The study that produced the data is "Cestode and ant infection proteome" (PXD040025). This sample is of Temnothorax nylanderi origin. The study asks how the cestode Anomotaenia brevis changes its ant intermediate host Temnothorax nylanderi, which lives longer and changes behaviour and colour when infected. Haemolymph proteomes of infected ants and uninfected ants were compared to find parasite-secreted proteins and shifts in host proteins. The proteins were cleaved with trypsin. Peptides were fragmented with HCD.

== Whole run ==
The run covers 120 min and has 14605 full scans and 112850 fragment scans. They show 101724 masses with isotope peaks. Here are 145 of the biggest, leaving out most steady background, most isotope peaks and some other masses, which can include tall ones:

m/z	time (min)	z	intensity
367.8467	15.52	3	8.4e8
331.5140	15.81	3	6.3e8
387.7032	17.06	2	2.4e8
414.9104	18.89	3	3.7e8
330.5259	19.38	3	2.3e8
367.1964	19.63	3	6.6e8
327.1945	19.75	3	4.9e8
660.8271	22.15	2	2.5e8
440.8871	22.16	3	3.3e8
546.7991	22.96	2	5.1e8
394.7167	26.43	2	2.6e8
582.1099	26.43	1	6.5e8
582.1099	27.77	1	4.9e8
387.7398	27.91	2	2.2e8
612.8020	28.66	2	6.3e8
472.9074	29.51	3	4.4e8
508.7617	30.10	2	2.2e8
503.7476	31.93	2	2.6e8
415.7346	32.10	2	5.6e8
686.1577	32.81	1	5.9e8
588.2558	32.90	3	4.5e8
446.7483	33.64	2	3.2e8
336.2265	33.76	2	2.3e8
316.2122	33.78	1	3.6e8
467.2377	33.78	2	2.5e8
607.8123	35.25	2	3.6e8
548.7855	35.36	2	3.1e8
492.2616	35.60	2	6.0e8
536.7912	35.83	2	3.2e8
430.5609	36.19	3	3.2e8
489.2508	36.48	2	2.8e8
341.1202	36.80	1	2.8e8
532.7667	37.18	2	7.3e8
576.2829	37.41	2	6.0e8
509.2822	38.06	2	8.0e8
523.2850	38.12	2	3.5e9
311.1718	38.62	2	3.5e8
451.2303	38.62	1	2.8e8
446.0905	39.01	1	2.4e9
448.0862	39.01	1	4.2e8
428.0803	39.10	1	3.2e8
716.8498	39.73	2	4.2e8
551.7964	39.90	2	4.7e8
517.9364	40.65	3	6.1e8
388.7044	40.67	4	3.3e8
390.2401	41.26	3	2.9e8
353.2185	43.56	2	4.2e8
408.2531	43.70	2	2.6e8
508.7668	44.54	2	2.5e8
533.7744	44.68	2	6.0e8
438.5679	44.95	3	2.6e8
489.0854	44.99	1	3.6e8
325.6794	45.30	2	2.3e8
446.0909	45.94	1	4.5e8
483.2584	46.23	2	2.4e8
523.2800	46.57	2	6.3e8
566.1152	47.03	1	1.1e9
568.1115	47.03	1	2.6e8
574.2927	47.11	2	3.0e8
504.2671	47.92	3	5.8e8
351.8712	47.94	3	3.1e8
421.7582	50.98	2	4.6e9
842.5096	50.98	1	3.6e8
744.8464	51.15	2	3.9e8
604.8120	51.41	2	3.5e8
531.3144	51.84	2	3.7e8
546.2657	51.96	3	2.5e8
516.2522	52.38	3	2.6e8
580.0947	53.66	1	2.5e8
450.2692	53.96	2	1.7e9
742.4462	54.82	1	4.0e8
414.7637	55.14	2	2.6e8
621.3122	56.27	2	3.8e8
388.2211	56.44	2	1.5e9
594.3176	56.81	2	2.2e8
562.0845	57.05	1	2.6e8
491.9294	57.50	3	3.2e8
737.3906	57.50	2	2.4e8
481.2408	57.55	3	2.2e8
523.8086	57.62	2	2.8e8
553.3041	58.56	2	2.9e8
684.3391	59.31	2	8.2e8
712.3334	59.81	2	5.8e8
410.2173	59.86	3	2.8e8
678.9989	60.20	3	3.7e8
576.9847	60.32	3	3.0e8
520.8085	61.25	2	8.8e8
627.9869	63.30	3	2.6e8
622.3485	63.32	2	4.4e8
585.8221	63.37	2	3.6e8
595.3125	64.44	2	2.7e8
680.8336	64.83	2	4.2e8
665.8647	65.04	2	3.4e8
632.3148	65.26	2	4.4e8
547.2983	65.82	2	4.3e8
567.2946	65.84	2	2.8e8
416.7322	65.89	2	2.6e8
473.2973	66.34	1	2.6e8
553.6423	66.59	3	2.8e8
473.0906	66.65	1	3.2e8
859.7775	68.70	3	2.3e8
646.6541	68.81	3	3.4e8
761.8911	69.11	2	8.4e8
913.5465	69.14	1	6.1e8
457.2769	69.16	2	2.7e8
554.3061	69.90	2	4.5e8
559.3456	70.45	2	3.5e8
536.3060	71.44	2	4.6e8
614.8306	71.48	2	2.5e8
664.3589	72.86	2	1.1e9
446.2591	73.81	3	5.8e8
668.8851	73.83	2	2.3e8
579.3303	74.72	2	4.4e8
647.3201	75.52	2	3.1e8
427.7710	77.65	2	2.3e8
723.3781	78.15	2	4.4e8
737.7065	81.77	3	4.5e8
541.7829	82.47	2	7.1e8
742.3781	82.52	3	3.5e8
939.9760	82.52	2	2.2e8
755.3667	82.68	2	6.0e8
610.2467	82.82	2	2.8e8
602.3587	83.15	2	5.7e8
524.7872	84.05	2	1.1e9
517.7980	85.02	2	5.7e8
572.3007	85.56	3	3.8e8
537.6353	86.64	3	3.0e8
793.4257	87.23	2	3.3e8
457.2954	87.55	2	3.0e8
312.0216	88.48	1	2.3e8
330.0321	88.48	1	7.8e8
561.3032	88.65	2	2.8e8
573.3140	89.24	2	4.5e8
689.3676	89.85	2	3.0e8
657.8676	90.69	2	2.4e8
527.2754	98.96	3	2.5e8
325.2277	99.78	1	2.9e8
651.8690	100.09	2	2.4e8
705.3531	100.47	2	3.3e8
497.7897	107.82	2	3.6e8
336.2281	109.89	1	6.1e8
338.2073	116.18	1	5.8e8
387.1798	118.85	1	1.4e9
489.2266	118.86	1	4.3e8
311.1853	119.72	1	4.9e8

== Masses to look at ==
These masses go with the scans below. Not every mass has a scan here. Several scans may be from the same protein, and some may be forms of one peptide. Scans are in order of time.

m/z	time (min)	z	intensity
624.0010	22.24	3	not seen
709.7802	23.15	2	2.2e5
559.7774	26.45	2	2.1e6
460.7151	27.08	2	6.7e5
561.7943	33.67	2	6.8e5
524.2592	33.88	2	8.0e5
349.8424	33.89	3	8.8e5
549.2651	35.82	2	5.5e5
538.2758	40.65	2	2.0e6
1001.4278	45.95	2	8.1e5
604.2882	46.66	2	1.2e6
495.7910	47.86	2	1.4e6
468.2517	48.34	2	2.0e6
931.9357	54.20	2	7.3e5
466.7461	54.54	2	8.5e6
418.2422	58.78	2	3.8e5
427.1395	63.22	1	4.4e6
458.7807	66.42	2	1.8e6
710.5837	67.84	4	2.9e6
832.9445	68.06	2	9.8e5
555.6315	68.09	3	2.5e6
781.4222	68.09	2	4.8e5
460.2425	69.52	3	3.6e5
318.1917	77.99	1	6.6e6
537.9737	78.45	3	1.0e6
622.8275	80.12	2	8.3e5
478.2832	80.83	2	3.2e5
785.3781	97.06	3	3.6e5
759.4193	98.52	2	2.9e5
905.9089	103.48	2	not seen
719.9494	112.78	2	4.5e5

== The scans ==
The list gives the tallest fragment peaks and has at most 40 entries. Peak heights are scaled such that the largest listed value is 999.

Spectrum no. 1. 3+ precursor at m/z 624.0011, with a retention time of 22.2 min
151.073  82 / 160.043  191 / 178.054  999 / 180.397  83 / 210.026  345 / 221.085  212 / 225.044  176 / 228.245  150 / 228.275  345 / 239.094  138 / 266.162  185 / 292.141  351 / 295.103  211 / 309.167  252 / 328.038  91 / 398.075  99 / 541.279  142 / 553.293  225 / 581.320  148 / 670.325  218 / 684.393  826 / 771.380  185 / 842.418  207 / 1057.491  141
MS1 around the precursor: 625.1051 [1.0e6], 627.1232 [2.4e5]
Sequence: RAQANETATNKPPETIK picked at isotope +1
Assignment confidence: 90%
Source protein: 26S proteasome non-ATPase regulatory subunit 4 (LOC112453106, A0A6J1PIK6, Temnothorax curvispinosus)
Peak identities: 684.393: y6 | 541.279: b5 | 670.325: b6 | 771.380: b7 | 842.418: b8 | 1057.491: b10

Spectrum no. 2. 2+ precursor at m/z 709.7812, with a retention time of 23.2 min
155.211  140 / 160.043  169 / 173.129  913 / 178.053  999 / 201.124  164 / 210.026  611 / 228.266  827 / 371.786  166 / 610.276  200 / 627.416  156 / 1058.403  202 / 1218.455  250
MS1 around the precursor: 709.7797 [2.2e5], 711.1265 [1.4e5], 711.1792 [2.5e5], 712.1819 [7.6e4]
Sequence: TVC(cam)C(cam)C(cam)QDAYNK
Assignment confidence: 80%
Source protein: Ceramide-1-phosphate transfer protein (LOC112458275, A0A6J1Q9V2, Temnothorax curvispinosus), if the peptide is right
Peak identities: 610.276: y5 | 1058.403: y8 | 1218.455: y9 | 201.124: b2 | 173.129: a2

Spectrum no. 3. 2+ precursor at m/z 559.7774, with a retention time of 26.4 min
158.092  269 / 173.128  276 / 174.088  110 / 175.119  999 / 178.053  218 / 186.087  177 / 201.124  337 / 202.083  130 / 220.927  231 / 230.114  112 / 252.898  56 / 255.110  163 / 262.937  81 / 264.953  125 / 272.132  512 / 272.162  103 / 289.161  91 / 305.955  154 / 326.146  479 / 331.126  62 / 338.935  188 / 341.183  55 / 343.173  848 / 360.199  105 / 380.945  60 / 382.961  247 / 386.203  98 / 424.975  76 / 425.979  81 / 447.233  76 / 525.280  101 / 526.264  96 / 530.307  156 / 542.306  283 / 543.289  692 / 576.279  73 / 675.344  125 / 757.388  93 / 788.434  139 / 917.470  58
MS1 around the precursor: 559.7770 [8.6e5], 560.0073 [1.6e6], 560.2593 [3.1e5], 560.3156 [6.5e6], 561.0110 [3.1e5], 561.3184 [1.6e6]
Sequence: NSEIVEHYK
Assignment confidence: 90%
Source protein: Adenylate kinase isoenzyme 1 (LOC112456513, A0A6J1Q080, Temnothorax curvispinosus)
Peak identities: 447.233: y3 | 576.279: y4 | 675.344: y5 | 788.434: y6 | 917.470: y7 | 202.083: b2 | 331.126: b3 | 386.203: y6-17^2+ | 174.088: a2

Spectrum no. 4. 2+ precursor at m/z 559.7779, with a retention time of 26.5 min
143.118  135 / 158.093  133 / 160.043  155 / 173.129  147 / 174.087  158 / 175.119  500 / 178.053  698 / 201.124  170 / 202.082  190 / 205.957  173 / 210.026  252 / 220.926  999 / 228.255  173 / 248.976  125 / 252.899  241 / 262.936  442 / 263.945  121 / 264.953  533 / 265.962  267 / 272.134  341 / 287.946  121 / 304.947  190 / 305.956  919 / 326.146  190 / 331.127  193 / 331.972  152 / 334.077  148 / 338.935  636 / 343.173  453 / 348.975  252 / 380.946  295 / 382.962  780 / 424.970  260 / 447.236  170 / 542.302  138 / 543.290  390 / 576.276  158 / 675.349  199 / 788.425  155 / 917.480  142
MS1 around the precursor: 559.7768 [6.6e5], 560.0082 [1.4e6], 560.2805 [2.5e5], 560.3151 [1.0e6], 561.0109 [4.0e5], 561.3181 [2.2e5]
The same precursor as scan 3 and at about the same time. Recurring here: that scan's b2, b3, y3, y4, y5, y6 and y7.
Sequence: NSEIVEHYK
Assignment confidence: 90%
Source protein: Adenylate kinase isoenzyme 1 (LOC112456513, A0A6J1Q080, Temnothorax curvispinosus)
Peak identities: 447.236: y3 | 576.276: y4 | 675.349: y5 | 788.425: y6 | 917.480: y7 | 202.082: b2 | 331.127: b3 | 174.087: a2

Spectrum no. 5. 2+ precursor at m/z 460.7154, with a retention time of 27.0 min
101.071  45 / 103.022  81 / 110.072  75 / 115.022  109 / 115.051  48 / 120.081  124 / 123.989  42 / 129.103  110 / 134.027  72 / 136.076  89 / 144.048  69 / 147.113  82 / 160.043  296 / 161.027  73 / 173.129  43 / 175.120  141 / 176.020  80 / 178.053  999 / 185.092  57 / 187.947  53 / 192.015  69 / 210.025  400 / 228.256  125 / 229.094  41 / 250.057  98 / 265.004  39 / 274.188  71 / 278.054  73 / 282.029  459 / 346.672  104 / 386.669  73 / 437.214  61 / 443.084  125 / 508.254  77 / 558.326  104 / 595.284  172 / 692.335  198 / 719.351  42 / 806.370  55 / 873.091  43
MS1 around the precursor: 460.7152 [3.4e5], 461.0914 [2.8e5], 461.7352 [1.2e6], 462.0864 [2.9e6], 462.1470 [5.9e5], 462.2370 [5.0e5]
Sequence: GGNPSAFDR
Assignment confidence: 99%
Source protein: ATP-dependent 6-phosphofructokinase (LOC112463705, A0A6J1QZG3, Temnothorax curvispinosus)
Peak identities: 175.120: y1 | 437.214: y3 | 508.254: y4 | 595.284: y5 | 692.335: y6 | 346.672: y6^2+ | 806.370: y7 | 115.051: b2 | 229.094: b3 | 120.081: Imm-F

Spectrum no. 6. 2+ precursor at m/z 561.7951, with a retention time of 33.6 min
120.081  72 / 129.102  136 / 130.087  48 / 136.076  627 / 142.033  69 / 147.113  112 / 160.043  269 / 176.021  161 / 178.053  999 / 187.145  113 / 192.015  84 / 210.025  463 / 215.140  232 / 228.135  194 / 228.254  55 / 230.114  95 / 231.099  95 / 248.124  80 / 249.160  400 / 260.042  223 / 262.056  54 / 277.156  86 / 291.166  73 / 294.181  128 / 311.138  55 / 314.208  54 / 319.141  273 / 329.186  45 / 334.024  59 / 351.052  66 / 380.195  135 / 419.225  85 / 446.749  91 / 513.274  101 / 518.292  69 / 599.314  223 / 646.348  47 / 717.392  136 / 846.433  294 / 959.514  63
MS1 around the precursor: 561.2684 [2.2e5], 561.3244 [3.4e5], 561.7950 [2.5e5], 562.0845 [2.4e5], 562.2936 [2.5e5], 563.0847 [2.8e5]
Sequence: YLEAQVQGSK
Assignment confidence: 99%
Source protein: Cytokine-like nuclear factor N-PAC (DBV15_02604, A0A4S2KDF3, Temnothorax longispinosus)
Peak identities: 147.113: y1 | 291.166: y3 | 419.225: y4 | 518.292: y5 | 646.348: y6 | 717.392: y7 | 846.433: y8 | 959.514: y9 | 277.156: b2 | 129.102: y1-18 | 130.087: y1-17 | 249.160: a2 | 136.076: Imm-Y

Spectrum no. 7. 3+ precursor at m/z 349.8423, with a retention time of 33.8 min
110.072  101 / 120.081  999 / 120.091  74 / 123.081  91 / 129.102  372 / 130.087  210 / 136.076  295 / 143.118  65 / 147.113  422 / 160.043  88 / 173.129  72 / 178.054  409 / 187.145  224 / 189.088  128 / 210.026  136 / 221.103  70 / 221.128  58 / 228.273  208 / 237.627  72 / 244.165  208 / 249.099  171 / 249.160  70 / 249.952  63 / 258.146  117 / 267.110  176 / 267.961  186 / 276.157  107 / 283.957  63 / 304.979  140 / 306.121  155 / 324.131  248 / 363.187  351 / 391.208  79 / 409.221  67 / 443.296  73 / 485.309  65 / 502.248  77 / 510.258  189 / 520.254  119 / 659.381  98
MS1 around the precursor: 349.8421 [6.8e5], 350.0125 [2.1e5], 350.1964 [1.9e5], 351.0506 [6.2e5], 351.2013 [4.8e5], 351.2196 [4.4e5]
Sequence: EHGLTFSEK
Assignment confidence: 99%
Source protein: Voltage-dependent anion-selective channel-like (LOC112457335, A0A6J1Q596, Temnothorax curvispinosus)
Peak identities: 147.113: y1 | 276.157: y2 | 363.187: y3 | 510.258: y4 | 391.208: y7^2+ | 267.110: b2 | 324.131: b3 | 129.102: y1-18 | 130.087: y1-17 | 258.146: y2-18 | 249.099: b2-18 | 306.121: b3-18 | 520.254: b5-18 | 409.221: int. HGLT | 110.072: Imm-H | 120.081: Imm-F

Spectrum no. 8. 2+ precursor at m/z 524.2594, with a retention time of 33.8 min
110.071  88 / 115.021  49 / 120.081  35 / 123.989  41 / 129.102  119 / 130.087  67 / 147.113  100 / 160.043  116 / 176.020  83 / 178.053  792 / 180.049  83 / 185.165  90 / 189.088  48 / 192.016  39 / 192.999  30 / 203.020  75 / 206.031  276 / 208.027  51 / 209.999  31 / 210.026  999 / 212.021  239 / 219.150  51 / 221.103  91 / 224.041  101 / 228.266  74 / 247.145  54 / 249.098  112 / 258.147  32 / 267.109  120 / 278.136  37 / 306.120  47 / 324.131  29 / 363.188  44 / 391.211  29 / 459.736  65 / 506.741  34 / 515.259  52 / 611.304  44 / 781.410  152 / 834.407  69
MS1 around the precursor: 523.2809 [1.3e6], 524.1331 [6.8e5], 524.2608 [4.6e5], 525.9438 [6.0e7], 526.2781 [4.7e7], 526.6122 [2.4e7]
Same neutral mass as scan 7, in a different charge state and at about the same time. Recurring here: that scan's b2, b3, y1, y3 and y7^2+.
Sequence: EHGLTFSEK
Assignment confidence: 99%
Source protein: Voltage-dependent anion-selective channel-like (LOC112457335, A0A6J1Q596, Temnothorax curvispinosus)
Peak identities: 147.113: y1 | 363.188: y3 | 611.304: y5 | 781.410: y7 | 391.211: y7^2+ | 459.736: y8^2+ | 267.109: b2 | 324.131: b3 | 129.102: y1-18 | 130.087: y1-17 | 258.147: y2-18 | 249.098: b2-18 | 306.120: b3-18 | 515.259: precursor-18^2+ | 110.071: Imm-H | 120.081: Imm-F

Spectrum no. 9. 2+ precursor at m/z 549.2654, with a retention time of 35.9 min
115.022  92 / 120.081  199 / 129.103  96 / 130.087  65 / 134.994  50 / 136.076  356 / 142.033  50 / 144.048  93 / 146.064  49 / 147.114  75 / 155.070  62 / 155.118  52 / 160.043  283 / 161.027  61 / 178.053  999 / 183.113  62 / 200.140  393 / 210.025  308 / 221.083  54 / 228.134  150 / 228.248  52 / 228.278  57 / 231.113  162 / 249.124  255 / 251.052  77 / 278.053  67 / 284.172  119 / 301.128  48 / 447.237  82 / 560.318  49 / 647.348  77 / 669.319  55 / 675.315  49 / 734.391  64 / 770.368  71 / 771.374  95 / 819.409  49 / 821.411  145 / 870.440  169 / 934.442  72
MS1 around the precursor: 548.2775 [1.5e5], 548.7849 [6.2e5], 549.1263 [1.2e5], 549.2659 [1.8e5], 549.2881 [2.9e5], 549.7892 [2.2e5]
Sequence: EFSSSIYHK
Assignment confidence: 99%
Source protein: Voltage-dependent anion-selective channel-like (LOC112457335, A0A6J1Q596, Temnothorax curvispinosus)
Peak identities: 147.114: y1 | 284.172: y2 | 447.237: y3 | 560.318: y4 | 647.348: y5 | 734.391: y6 | 821.411: y7 | 129.103: y1-18 | 130.087: y1-17 | 249.124: a2 | 120.081: Imm-F | 136.076: Imm-Y

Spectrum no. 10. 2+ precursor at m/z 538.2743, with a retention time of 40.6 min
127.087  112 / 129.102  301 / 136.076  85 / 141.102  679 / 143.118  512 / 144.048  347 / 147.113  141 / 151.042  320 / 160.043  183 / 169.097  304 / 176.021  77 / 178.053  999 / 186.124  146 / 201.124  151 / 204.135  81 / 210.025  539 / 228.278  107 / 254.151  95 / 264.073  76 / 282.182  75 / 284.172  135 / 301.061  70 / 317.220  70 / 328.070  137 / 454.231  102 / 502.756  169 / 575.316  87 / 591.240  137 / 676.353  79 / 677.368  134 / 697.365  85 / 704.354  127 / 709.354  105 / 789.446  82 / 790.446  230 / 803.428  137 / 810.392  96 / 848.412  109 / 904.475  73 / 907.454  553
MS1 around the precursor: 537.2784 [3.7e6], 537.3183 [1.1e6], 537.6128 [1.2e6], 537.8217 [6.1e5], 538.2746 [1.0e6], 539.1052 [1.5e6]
Sequence: APPTYNDLGK
Assignment confidence: 98%
Source protein: Voltage-dependent anion-selective channel-like (LOC112457335, A0A6J1Q596, Temnothorax curvispinosus)
Peak identities: 147.113: y1 | 204.135: y2 | 317.220: y3 | 709.354: y6 | 907.454: y8 | 454.231: y8^2+ | 502.756: y9^2+ | 169.097: b2 | 129.102: y1-18 | 186.124: y2-18 | 141.102: a2 | 591.240: int. PTYND | 136.076: Imm-Y

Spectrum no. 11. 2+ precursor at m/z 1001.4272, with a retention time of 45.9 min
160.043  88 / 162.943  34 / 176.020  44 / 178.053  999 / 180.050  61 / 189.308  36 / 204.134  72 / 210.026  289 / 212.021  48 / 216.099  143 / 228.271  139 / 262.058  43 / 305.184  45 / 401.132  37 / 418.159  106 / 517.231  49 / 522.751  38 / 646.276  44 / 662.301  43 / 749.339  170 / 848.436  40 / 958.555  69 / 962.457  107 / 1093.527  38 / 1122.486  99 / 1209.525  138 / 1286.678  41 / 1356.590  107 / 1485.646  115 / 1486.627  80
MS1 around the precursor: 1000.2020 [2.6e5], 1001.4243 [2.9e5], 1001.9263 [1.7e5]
Sequence: TNSDVEFSC(cam)GGVSNQDTGK
Assignment confidence: 99%
Source protein: Voltage-dependent anion-selective channel-like (LOC112457335, A0A6J1Q596, Temnothorax curvispinosus)
Peak identities: 204.134: y2 | 305.184: y3 | 662.301: y6 | 749.339: y7 | 962.457: y10 | 1122.486: y11 | 1209.525: y12 | 1356.590: y13 | 1485.646: y14 | 216.099: b2 | 418.159: b4 | 517.231: b5 | 646.276: b6 | 401.132: b4-17

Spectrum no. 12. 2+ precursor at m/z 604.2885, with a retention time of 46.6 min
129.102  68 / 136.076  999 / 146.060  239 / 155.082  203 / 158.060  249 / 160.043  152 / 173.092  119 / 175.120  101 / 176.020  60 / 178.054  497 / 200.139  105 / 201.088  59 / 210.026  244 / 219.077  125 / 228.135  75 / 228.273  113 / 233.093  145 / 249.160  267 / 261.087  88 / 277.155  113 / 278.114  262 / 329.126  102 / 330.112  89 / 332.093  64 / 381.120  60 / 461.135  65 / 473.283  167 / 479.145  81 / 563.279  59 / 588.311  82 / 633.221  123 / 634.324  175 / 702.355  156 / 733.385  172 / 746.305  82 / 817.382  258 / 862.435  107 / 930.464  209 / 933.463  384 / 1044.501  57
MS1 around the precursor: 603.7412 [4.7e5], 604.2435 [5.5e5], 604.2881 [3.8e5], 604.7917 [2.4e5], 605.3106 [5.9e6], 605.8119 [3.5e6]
Sequence: YNLDNDANIR
Assignment confidence: 99%
Source protein: Voltage-dependent anion-selective channel-like (LOC112457335, A0A6J1Q596, Temnothorax curvispinosus)
Peak identities: 175.120: y1 | 473.283: y4 | 588.311: y5 | 702.355: y6 | 817.382: y7 | 930.464: y8 | 1044.501: y9 | 278.114: b2 | 261.087: b2-17 | 136.076: Imm-Y

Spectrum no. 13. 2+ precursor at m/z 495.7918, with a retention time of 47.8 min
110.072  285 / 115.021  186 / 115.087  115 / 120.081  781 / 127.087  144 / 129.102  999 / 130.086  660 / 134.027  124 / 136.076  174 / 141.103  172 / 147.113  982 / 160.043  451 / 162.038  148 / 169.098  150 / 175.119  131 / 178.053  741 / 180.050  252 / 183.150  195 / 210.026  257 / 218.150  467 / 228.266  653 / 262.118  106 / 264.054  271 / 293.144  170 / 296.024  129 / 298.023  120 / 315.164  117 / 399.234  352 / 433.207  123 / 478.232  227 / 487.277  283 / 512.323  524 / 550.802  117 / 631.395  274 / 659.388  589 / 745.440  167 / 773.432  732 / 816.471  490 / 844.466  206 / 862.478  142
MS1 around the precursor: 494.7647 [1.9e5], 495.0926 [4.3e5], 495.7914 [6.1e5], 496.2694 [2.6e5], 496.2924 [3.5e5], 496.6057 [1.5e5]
Sequence: RIEIFNAK
Assignment confidence: 99%
Source protein: Adenylate kinase isoenzyme 1 (LOC112456513, A0A6J1Q080, Temnothorax curvispinosus)
Peak identities: 147.113: y1 | 218.150: y2 | 399.234: b3 | 512.323: b4 | 659.388: b5 | 773.432: b6 | 844.466: b7 | 129.102: y1-18 | 130.086: y1-17 | 315.164: y3-17 | 631.395: a5 | 745.440: a6 | 816.471: a7 | 487.277: precursor-17^2+ | 262.118: int. FN | 120.081: Imm-F

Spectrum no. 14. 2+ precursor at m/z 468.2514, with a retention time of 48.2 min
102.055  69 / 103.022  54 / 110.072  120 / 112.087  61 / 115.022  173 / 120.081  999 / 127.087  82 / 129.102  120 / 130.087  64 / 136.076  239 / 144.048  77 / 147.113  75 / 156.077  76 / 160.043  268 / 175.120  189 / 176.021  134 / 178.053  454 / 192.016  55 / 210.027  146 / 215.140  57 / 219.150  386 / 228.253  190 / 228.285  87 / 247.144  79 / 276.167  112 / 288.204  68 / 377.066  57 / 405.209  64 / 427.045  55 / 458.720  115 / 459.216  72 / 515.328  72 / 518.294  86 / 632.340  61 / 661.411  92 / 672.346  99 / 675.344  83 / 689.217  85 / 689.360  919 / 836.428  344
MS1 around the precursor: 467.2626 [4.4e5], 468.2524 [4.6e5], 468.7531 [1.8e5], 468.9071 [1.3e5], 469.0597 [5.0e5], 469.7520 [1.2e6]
Sequence: VFGNLETR
Assignment confidence: 99%
Source protein: Voltage-dependent anion-selective channel-like (LOC112457335, A0A6J1Q596, Temnothorax curvispinosus)
Peak identities: 175.120: y1 | 276.167: y2 | 405.209: y3 | 518.294: y4 | 632.340: y5 | 689.360: y6 | 836.428: y7 | 247.144: b2 | 219.150: a2 | 102.055: Imm-E | 112.087: Imm-R-17 | 120.081: Imm-F

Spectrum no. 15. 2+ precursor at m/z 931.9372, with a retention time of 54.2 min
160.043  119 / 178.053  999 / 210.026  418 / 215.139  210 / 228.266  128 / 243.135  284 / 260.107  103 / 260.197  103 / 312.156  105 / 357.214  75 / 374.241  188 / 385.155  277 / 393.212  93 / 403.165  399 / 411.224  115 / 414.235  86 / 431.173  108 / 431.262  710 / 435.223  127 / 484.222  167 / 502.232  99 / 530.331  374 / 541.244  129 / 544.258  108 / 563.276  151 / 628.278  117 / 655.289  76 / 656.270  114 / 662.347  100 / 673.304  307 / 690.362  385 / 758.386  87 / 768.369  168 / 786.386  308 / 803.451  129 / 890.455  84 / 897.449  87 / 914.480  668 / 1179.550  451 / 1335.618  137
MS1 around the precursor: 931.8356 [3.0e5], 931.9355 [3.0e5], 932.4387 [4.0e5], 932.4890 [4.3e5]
Sequence: IEADVDDNTDLVQSNSK
Assignment confidence: 90%
Source protein: Acetylcholine receptor subunit beta-like 1 (LOC112468290, A0A6J1REH8, Temnothorax curvispinosus)
Peak identities: 435.223: y4 | 563.276: y5 | 662.347: y6 | 890.455: y8 | 1335.618: y12 | 243.135: b2 | 215.139: a2

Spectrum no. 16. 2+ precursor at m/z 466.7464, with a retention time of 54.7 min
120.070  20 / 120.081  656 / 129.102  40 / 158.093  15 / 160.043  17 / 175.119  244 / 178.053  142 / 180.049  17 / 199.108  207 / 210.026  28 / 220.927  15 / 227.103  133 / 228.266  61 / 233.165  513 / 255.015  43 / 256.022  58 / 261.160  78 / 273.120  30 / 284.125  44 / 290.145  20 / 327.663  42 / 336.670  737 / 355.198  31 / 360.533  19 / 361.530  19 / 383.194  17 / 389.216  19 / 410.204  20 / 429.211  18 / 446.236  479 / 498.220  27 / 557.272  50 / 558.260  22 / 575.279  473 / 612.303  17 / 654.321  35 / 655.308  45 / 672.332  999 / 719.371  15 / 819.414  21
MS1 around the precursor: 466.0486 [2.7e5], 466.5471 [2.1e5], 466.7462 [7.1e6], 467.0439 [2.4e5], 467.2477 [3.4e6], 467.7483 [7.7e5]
Sequence: LFPEGVDR
Assignment confidence: 99%
Source protein: 1-Cys peroxiredoxin (LOC112467686, A0A6J1RHI0, Temnothorax curvispinosus)
Peak identities: 175.119: y1 | 290.145: y2 | 389.216: y3 | 446.236: y4 | 575.279: y5 | 672.332: y6 | 336.670: y6^2+ | 410.204: y7^2+ | 261.160: b2 | 158.093: y1-17 | 273.120: y2-17 | 429.211: y4-17 | 557.272: y5-18 | 654.321: y6-18 | 655.308: y6-17 | 327.663: y6-18^2+ | 233.165: a2 | 199.108: int. PE-28 | 227.103: int. PE | 284.125: int. PEG | 383.194: int. PEGV | 498.220: int. PEGVD | 120.081: Imm-F

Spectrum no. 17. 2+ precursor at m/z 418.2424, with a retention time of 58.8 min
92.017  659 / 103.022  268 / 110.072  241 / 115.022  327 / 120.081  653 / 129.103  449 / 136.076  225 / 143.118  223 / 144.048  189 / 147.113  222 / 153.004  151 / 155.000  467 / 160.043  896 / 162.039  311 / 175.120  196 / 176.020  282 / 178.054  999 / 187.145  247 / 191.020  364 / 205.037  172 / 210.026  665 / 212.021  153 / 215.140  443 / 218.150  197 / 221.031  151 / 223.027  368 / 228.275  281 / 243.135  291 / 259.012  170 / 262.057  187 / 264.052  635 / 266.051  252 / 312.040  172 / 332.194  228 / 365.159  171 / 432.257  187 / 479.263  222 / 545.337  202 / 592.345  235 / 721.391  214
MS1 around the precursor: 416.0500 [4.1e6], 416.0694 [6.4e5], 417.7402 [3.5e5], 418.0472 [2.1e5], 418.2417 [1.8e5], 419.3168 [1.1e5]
Sequence: IEIFNAK picked at isotope +1
Assignment confidence: 99%
Source protein: Adenylate kinase isoenzyme 1 (LOC112456513, A0A6J1Q080, Temnothorax curvispinosus)
Peak identities: 147.113: y1 | 218.150: y2 | 332.194: y3 | 479.263: y4 | 592.345: y5 | 721.391: y6 | 243.135: b2 | 129.103: y1-18 | 215.140: a2 | 120.081: Imm-F

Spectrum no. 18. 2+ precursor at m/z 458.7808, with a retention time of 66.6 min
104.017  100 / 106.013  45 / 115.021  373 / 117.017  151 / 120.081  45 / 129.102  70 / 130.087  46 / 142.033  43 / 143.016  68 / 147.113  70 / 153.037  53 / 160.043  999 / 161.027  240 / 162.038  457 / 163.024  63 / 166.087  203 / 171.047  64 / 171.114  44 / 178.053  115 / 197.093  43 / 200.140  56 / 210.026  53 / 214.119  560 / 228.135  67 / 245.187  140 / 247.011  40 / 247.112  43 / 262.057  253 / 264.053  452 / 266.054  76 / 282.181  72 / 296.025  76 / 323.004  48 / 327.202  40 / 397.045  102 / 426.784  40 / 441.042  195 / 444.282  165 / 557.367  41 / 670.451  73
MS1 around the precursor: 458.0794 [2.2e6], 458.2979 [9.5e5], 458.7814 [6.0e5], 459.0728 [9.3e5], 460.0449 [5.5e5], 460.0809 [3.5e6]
Sequence: VM(ox)ILPTVK
Assignment confidence: 90%
Source protein: 1-Cys peroxiredoxin (LOC112467686, A0A6J1RHI0, Temnothorax curvispinosus)
Peak identities: 147.113: y1 | 444.282: y4 | 557.367: y5 | 670.451: y6 | 247.112: b2 | 129.102: y1-18 | 130.087: y1-17 | 426.784: precursor-64^2+

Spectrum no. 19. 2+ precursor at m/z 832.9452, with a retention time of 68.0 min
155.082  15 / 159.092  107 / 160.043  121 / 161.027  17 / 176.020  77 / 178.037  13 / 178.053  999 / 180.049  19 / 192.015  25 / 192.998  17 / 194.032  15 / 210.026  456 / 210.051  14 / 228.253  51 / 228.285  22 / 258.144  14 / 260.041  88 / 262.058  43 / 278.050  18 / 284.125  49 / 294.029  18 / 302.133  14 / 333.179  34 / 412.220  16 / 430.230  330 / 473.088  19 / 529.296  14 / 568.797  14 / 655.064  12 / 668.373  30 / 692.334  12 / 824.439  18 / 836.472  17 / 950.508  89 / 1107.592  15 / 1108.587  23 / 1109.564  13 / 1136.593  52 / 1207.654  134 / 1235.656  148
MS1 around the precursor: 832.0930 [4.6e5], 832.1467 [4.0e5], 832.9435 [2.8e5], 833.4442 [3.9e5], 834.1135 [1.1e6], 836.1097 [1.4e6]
Sequence: RPEIATPANWVPGEK
Assignment confidence: 90%
Source protein: 1-Cys peroxiredoxin (LOC112467686, A0A6J1RHI0, Temnothorax curvispinosus)
Peak identities: 333.179: y3 | 430.230: y4 | 529.296: y5 | 668.373: b6 | 836.472: b8 | 950.508: b9 | 1136.593: b10 | 568.797: b10^2+ | 1235.656: b11 | 258.144: y2-18 | 412.220: y4-18 | 1108.587: a10 | 1207.654: a11 | 824.439: precursor-17^2+ | 284.125: int. PGE | 159.092: Imm-W

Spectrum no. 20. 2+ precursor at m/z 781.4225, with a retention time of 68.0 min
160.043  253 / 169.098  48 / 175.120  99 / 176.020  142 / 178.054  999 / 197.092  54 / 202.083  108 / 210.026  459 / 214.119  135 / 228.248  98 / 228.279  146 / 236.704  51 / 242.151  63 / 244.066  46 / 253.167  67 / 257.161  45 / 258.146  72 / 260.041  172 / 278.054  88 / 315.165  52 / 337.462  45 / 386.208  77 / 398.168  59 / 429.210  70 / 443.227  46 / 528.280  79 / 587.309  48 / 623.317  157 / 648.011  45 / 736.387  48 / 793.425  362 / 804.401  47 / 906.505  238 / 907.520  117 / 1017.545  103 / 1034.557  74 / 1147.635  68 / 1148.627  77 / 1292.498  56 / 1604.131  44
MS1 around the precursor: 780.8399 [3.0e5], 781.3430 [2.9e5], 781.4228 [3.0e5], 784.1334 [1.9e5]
Sequence: VNSNLQIGLGYQQK
Assignment confidence: 99%
Source protein: Voltage-dependent anion-selective channel-like (LOC112457335, A0A6J1Q596, Temnothorax curvispinosus)
Peak identities: 623.317: y5 | 736.387: y6 | 793.425: y7 | 906.505: y8 | 1034.557: y9 | 1147.635: y10 | 214.119: b2 | 528.280: b5 | 257.161: y2-18 | 258.146: y2-17 | 386.208: y3-17 | 1017.545: y9-17 | 197.092: b2-17 | 398.168: b4-17 | 315.165: int. SNL | 429.210: int. NSNL | 443.227: int. SNLQ

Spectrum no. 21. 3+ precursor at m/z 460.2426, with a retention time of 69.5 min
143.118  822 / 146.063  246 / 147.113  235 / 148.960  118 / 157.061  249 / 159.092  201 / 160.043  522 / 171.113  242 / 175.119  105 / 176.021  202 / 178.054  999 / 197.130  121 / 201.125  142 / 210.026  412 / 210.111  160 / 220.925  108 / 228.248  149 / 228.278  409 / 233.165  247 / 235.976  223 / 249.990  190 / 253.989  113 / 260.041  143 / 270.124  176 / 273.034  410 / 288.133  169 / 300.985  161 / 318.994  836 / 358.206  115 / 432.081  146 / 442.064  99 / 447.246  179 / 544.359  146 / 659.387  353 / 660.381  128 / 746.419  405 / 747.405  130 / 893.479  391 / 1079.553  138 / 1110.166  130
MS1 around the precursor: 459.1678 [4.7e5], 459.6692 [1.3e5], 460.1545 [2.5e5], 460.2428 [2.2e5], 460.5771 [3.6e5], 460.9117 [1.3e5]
Sequence: AVEWFSDQLRK
Assignment confidence: 99%
Source protein: ATP-dependent 6-phosphofructokinase (LOC112463705, A0A6J1QZG3, Temnothorax curvispinosus)
Peak identities: 147.113: y1 | 544.359: y4 | 659.387: y5 | 746.419: y6 | 893.479: y7 | 447.246: y7^2+ | 1079.553: y8 | 171.113: b2 | 143.118: a2 | 159.092: Imm-W

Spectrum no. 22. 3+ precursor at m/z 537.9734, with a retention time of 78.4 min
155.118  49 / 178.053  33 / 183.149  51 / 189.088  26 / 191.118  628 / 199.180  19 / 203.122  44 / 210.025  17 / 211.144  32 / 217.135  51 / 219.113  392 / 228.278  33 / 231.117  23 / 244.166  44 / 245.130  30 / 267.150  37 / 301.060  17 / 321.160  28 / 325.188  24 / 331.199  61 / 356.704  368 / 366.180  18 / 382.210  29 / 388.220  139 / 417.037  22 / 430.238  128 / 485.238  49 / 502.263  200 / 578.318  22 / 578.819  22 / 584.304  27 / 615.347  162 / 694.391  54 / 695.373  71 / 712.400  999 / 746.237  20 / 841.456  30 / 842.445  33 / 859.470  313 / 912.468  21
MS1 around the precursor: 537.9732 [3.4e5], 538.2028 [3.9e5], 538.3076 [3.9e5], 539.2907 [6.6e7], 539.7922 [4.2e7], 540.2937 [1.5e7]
Sequence: VMILPTVKEEDIPK
Assignment confidence: 60%
Source protein: 1-Cys peroxiredoxin (LOC112467686, A0A6J1RHI0, Temnothorax curvispinosus), if the peptide is right
Peak identities: 244.166: y2 | 578.318: y10^2+ | 231.117: b2 | 584.304: y5-17 | 203.122: a2 | 578.819: y10^2+ isotope

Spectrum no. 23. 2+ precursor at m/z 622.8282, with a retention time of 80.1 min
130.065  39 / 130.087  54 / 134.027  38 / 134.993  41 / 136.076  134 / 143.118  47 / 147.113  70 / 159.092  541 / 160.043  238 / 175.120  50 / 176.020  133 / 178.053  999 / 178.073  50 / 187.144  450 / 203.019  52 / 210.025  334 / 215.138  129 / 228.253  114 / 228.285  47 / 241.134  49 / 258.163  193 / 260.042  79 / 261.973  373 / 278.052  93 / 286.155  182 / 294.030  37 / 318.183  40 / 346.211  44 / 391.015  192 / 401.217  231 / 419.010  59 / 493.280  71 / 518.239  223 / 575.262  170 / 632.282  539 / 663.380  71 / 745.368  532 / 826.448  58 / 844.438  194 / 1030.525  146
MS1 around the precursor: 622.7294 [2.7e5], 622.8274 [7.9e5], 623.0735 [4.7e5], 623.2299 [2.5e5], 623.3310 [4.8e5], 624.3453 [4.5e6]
Sequence: TIWVIGGPGC(cam)GK
Assignment confidence: 99%
Source protein: Adenylate kinase isoenzyme 1 (LOC112456513, A0A6J1Q080, Temnothorax curvispinosus)
Peak identities: 147.113: y1 | 518.239: y5 | 575.262: y6 | 632.282: y7 | 745.368: y8 | 844.438: y9 | 1030.525: y10 | 215.138: b2 | 401.217: b3 | 130.087: y1-17 | 187.144: a2 | 286.155: int. WV | 159.092: Imm-W

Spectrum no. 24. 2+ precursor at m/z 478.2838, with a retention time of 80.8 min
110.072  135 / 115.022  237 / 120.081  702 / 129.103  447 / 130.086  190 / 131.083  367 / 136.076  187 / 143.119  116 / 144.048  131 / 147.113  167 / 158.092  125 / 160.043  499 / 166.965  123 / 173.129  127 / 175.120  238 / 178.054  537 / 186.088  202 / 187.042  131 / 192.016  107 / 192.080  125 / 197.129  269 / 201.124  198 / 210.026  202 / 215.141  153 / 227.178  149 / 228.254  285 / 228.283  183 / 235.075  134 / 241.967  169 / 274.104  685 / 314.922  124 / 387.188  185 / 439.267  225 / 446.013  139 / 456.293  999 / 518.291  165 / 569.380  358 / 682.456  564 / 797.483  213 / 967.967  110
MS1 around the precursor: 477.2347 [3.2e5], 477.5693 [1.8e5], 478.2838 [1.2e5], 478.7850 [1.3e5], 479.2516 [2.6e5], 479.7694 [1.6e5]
Sequence: ASDLLAPIR
Assignment confidence: 99%
Source protein: PiggyBac transposable element-derived protein 4-like (LOC112461774, A0A6J1QQU1, Temnothorax curvispinosus)
Peak identities: 175.120: y1 | 456.293: y4 | 569.380: y5 | 682.456: y6 | 797.483: y7 | 274.104: b3 | 387.188: b4 | 158.092: y1-17 | 439.267: y4-17 | 131.083: a2

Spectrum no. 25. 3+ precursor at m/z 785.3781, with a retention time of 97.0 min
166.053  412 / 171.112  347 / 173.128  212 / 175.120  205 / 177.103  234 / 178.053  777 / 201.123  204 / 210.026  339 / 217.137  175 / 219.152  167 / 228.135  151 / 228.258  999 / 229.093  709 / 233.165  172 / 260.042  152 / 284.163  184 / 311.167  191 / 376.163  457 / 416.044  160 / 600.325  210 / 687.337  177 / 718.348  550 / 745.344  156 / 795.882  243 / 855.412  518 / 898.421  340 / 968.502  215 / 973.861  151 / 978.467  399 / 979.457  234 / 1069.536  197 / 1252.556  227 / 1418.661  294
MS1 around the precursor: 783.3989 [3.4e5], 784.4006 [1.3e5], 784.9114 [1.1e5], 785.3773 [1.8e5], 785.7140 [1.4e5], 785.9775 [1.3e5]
Sequence: NNFALGFTASDFTLHSAVDNGR
Assignment confidence: 90%
Source protein: Voltage-dependent anion-selective channel-like (LOC112457335, A0A6J1Q596, Temnothorax curvispinosus)
Peak identities: 175.120: y1 | 718.348: y7 | 855.412: y8 | 968.502: y9 | 1069.536: y10 | 1418.661: y13 | 745.344: y14^2+ | 795.882: y15^2+ | 229.093: b2 | 376.163: b3

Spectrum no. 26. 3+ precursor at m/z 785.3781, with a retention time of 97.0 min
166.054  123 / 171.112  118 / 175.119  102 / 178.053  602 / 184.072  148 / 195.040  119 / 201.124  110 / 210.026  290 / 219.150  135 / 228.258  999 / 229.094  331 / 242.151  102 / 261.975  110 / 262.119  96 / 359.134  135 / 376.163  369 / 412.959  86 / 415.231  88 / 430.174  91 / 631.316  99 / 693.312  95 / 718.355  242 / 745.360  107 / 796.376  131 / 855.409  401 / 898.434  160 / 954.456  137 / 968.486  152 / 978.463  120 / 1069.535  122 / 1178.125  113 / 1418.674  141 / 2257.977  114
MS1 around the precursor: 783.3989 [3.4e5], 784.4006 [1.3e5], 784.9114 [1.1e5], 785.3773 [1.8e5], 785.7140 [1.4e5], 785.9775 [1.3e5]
The same precursor as scan 25 and at about the same time. Shared peaks include that scan's b3, y1, y7, y8, y9, y10, y13 and y14^2+.
Sequence: NNFALGFTASDFTLHSAVDNGR
Assignment confidence: 99%
Source protein: Voltage-dependent anion-selective channel-like (LOC112457335, A0A6J1Q596, Temnothorax curvispinosus)
Peak identities: 175.119: y1 | 631.316: y6 | 718.355: y7 | 855.409: y8 | 968.486: y9 | 1069.535: y10 | 1418.674: y13 | 745.360: y14^2+ | 954.456: y18^2+ | 229.094: b2 | 376.163: b3 | 359.134: b3-17 | 430.174: b4-17 | 242.151: int. ALG

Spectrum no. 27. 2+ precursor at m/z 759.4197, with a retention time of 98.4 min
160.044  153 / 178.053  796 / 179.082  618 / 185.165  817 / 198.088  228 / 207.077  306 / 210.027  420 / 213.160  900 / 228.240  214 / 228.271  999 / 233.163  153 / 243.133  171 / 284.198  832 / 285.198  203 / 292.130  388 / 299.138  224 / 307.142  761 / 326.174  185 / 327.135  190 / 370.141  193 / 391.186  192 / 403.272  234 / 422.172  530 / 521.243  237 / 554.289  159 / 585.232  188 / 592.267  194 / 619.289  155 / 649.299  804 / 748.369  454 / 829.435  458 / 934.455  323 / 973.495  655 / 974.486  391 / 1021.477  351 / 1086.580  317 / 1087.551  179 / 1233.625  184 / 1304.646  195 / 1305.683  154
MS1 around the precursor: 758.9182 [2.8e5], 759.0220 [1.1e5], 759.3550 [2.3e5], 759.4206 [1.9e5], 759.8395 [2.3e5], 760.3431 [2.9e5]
Sequence: IVAFIGSPIDIDEK picked at isotope +1
Assignment confidence: 99%
Source protein: 26S proteasome non-ATPase regulatory subunit 4 (LOC112453106, A0A6J1PIK6, Temnothorax curvispinosus)
Peak identities: 391.186: y3 | 619.289: y5 | 829.435: y7 | 973.495: y9 | 1086.580: y10 | 1233.625: y11 | 213.160: b2 | 284.198: b3 | 185.165: a2 | 326.174: int. PID | 554.289: int. PIDID

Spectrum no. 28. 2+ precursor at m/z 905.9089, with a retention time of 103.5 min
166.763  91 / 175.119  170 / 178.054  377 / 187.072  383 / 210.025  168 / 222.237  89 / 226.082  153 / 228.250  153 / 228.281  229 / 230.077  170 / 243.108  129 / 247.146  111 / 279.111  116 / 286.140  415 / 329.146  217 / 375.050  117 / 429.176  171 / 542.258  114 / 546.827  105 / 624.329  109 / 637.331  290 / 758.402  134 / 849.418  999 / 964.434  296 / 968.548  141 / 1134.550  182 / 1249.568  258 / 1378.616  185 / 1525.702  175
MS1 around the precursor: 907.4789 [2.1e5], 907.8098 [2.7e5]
Sequence: GEVFEDGLDPDSLFDR
Assignment confidence: 99%
Source protein: Cytokine-like nuclear factor N-PAC (DBV15_02604, A0A4S2KDF3, Temnothorax longispinosus)
Peak identities: 175.119: y1 | 637.331: y5 | 849.418: y7 | 964.434: y8 | 1134.550: y10 | 1249.568: y11 | 1378.616: y12 | 1525.702: y13 | 187.072: b2 | 286.140: b3 | 247.146: int. VF

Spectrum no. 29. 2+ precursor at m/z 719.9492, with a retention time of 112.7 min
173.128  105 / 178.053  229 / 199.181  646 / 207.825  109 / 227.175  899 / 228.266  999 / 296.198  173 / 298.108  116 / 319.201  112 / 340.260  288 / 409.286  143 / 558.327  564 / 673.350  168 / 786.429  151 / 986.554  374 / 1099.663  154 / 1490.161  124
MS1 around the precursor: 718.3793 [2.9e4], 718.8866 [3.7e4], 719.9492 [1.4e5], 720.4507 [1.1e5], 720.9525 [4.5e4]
Sequence: ILLISILDPAATAK
Assignment confidence: 99%
Source protein: Acetylcholine receptor subunit beta-like 1 (LOC112468290, A0A6J1REH8, Temnothorax curvispinosus)
Peak identities: 319.201: y3 | 558.327: y6 | 673.350: y7 | 786.429: y8 | 986.554: y10 | 227.175: b2 | 340.260: b3 | 199.181: a2

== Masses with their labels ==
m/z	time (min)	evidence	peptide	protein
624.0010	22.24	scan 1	RAQANETATNKPPETIK picked at isotope +1	26S proteasome non-ATPase regulatory subunit 4 (A0A6J1PIK6)
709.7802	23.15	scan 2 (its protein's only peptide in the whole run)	TVC(cam)C(cam)C(cam)QDAYNK (uncertain)	Ceramide-1-phosphate transfer protein (A0A6J1Q9V2), if the peptide is right (rests on one peptide)
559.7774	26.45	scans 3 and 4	NSEIVEHYK	Adenylate kinase isoenzyme 1 (A0A6J1Q080)
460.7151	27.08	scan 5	GGNPSAFDR	ATP-dependent 6-phosphofructokinase (A0A6J1QZG3)
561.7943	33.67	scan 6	YLEAQVQGSK	Cytokine-like nuclear factor N-PAC (A0A4S2KDF3)
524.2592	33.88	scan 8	EHGLTFSEK	Voltage-dependent anion-selective channel-like (A0A6J1Q596)
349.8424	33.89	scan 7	EHGLTFSEK	Voltage-dependent anion-selective channel-like (A0A6J1Q596)
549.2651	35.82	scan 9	EFSSSIYHK	Voltage-dependent anion-selective channel-like (A0A6J1Q596)
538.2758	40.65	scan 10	APPTYNDLGK	Voltage-dependent anion-selective channel-like (A0A6J1Q596)
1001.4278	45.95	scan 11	TNSDVEFSC(cam)GGVSNQDTGK	Voltage-dependent anion-selective channel-like (A0A6J1Q596)
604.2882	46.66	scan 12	YNLDNDANIR	Voltage-dependent anion-selective channel-like (A0A6J1Q596)
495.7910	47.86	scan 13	RIEIFNAK	Adenylate kinase isoenzyme 1 (A0A6J1Q080)
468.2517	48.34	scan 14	VFGNLETR	Voltage-dependent anion-selective channel-like (A0A6J1Q596)
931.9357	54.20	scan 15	IEADVDDNTDLVQSNSK	Acetylcholine receptor subunit beta-like 1 (A0A6J1REH8)
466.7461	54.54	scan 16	LFPEGVDR	1-Cys peroxiredoxin (A0A6J1RHI0)
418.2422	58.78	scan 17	IEIFNAK picked at isotope +1	Adenylate kinase isoenzyme 1 (A0A6J1Q080)
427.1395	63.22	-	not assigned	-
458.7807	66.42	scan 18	VM(ox)ILPTVK	1-Cys peroxiredoxin (A0A6J1RHI0)
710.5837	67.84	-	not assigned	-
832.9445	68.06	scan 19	RPEIATPANWVPGEK	1-Cys peroxiredoxin (A0A6J1RHI0)
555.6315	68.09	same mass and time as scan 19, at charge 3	RPEIATPANWVPGEK	1-Cys peroxiredoxin (A0A6J1RHI0)
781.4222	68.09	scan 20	VNSNLQIGLGYQQK	Voltage-dependent anion-selective channel-like (A0A6J1Q596)
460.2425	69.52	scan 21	AVEWFSDQLRK	ATP-dependent 6-phosphofructokinase (A0A6J1QZG3)
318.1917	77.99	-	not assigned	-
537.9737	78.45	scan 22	VMILPTVKEEDIPK (uncertain)	1-Cys peroxiredoxin (A0A6J1RHI0), if the peptide is right
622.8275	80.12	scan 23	TIWVIGGPGC(cam)GK	Adenylate kinase isoenzyme 1 (A0A6J1Q080)
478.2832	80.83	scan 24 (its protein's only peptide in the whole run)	ASDLLAPIR	PiggyBac transposable element-derived protein 4-like (A0A6J1QQU1) (rests on one peptide)
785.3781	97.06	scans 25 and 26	NNFALGFTASDFTLHSAVDNGR	Voltage-dependent anion-selective channel-like (A0A6J1Q596)
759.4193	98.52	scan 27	IVAFIGSPIDIDEK picked at isotope +1	26S proteasome non-ATPase regulatory subunit 4 (A0A6J1PIK6)
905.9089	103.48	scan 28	GEVFEDGLDPDSLFDR	Cytokine-like nuclear factor N-PAC (A0A4S2KDF3)
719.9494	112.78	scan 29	ILLISILDPAATAK	Acetylcholine receptor subunit beta-like 1 (A0A6J1REH8)

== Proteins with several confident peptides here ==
- Scans 1 and 27: 2 peptides of 26S proteasome non-ATPase regulatory subunit 4 (LOC112453106, A0A6J1PIK6, Temnothorax curvispinosus). These scans cover residues 108-121 and 235-251 of its 379 residues.
- Scans 3, 4, 13, 17 and 23: 4 peptides of Adenylate kinase isoenzyme 1 (LOC112456513, A0A6J1Q080, Temnothorax curvispinosus). These scans cover residues 3-14 and 145-161 of its 189 residues.
- Scans 5 and 21: 2 peptides of ATP-dependent 6-phosphofructokinase (LOC112463705, A0A6J1QZG3, Temnothorax curvispinosus). These scans cover residues 304-312 and 705-715 of its 803 residues.
- Scans 6 and 28: 2 peptides of Cytokine-like nuclear factor N-PAC (DBV15_02604, A0A4S2KDF3, Temnothorax longispinosus). These scans cover residues 95-110 and 333-342 of its 504 residues.
- Scans 7, 8, 9, 10, 11, 12, 14, 20, 25 and 26: 8 peptides of Voltage-dependent anion-selective channel-like (LOC112457335, A0A6J1Q596, Temnothorax curvispinosus). These scans cover residues 2-11, 34-60, 65-73, 167-197, 225-234 and 237-250 of its 283 residues.
- Scans 15 and 29: 2 peptides of Acetylcholine receptor subunit beta-like 1 (LOC112468290, A0A6J1REH8, Temnothorax curvispinosus). These scans cover residues 213-243 of its 277 residues.
- Scans 16, 18 and 19: 3 peptides of 1-Cys peroxiredoxin (LOC112467686, A0A6J1RHI0, Temnothorax curvispinosus). These scans cover residues 168-190 and 197-204 of its 220 residues. Scan 22 may belong here too.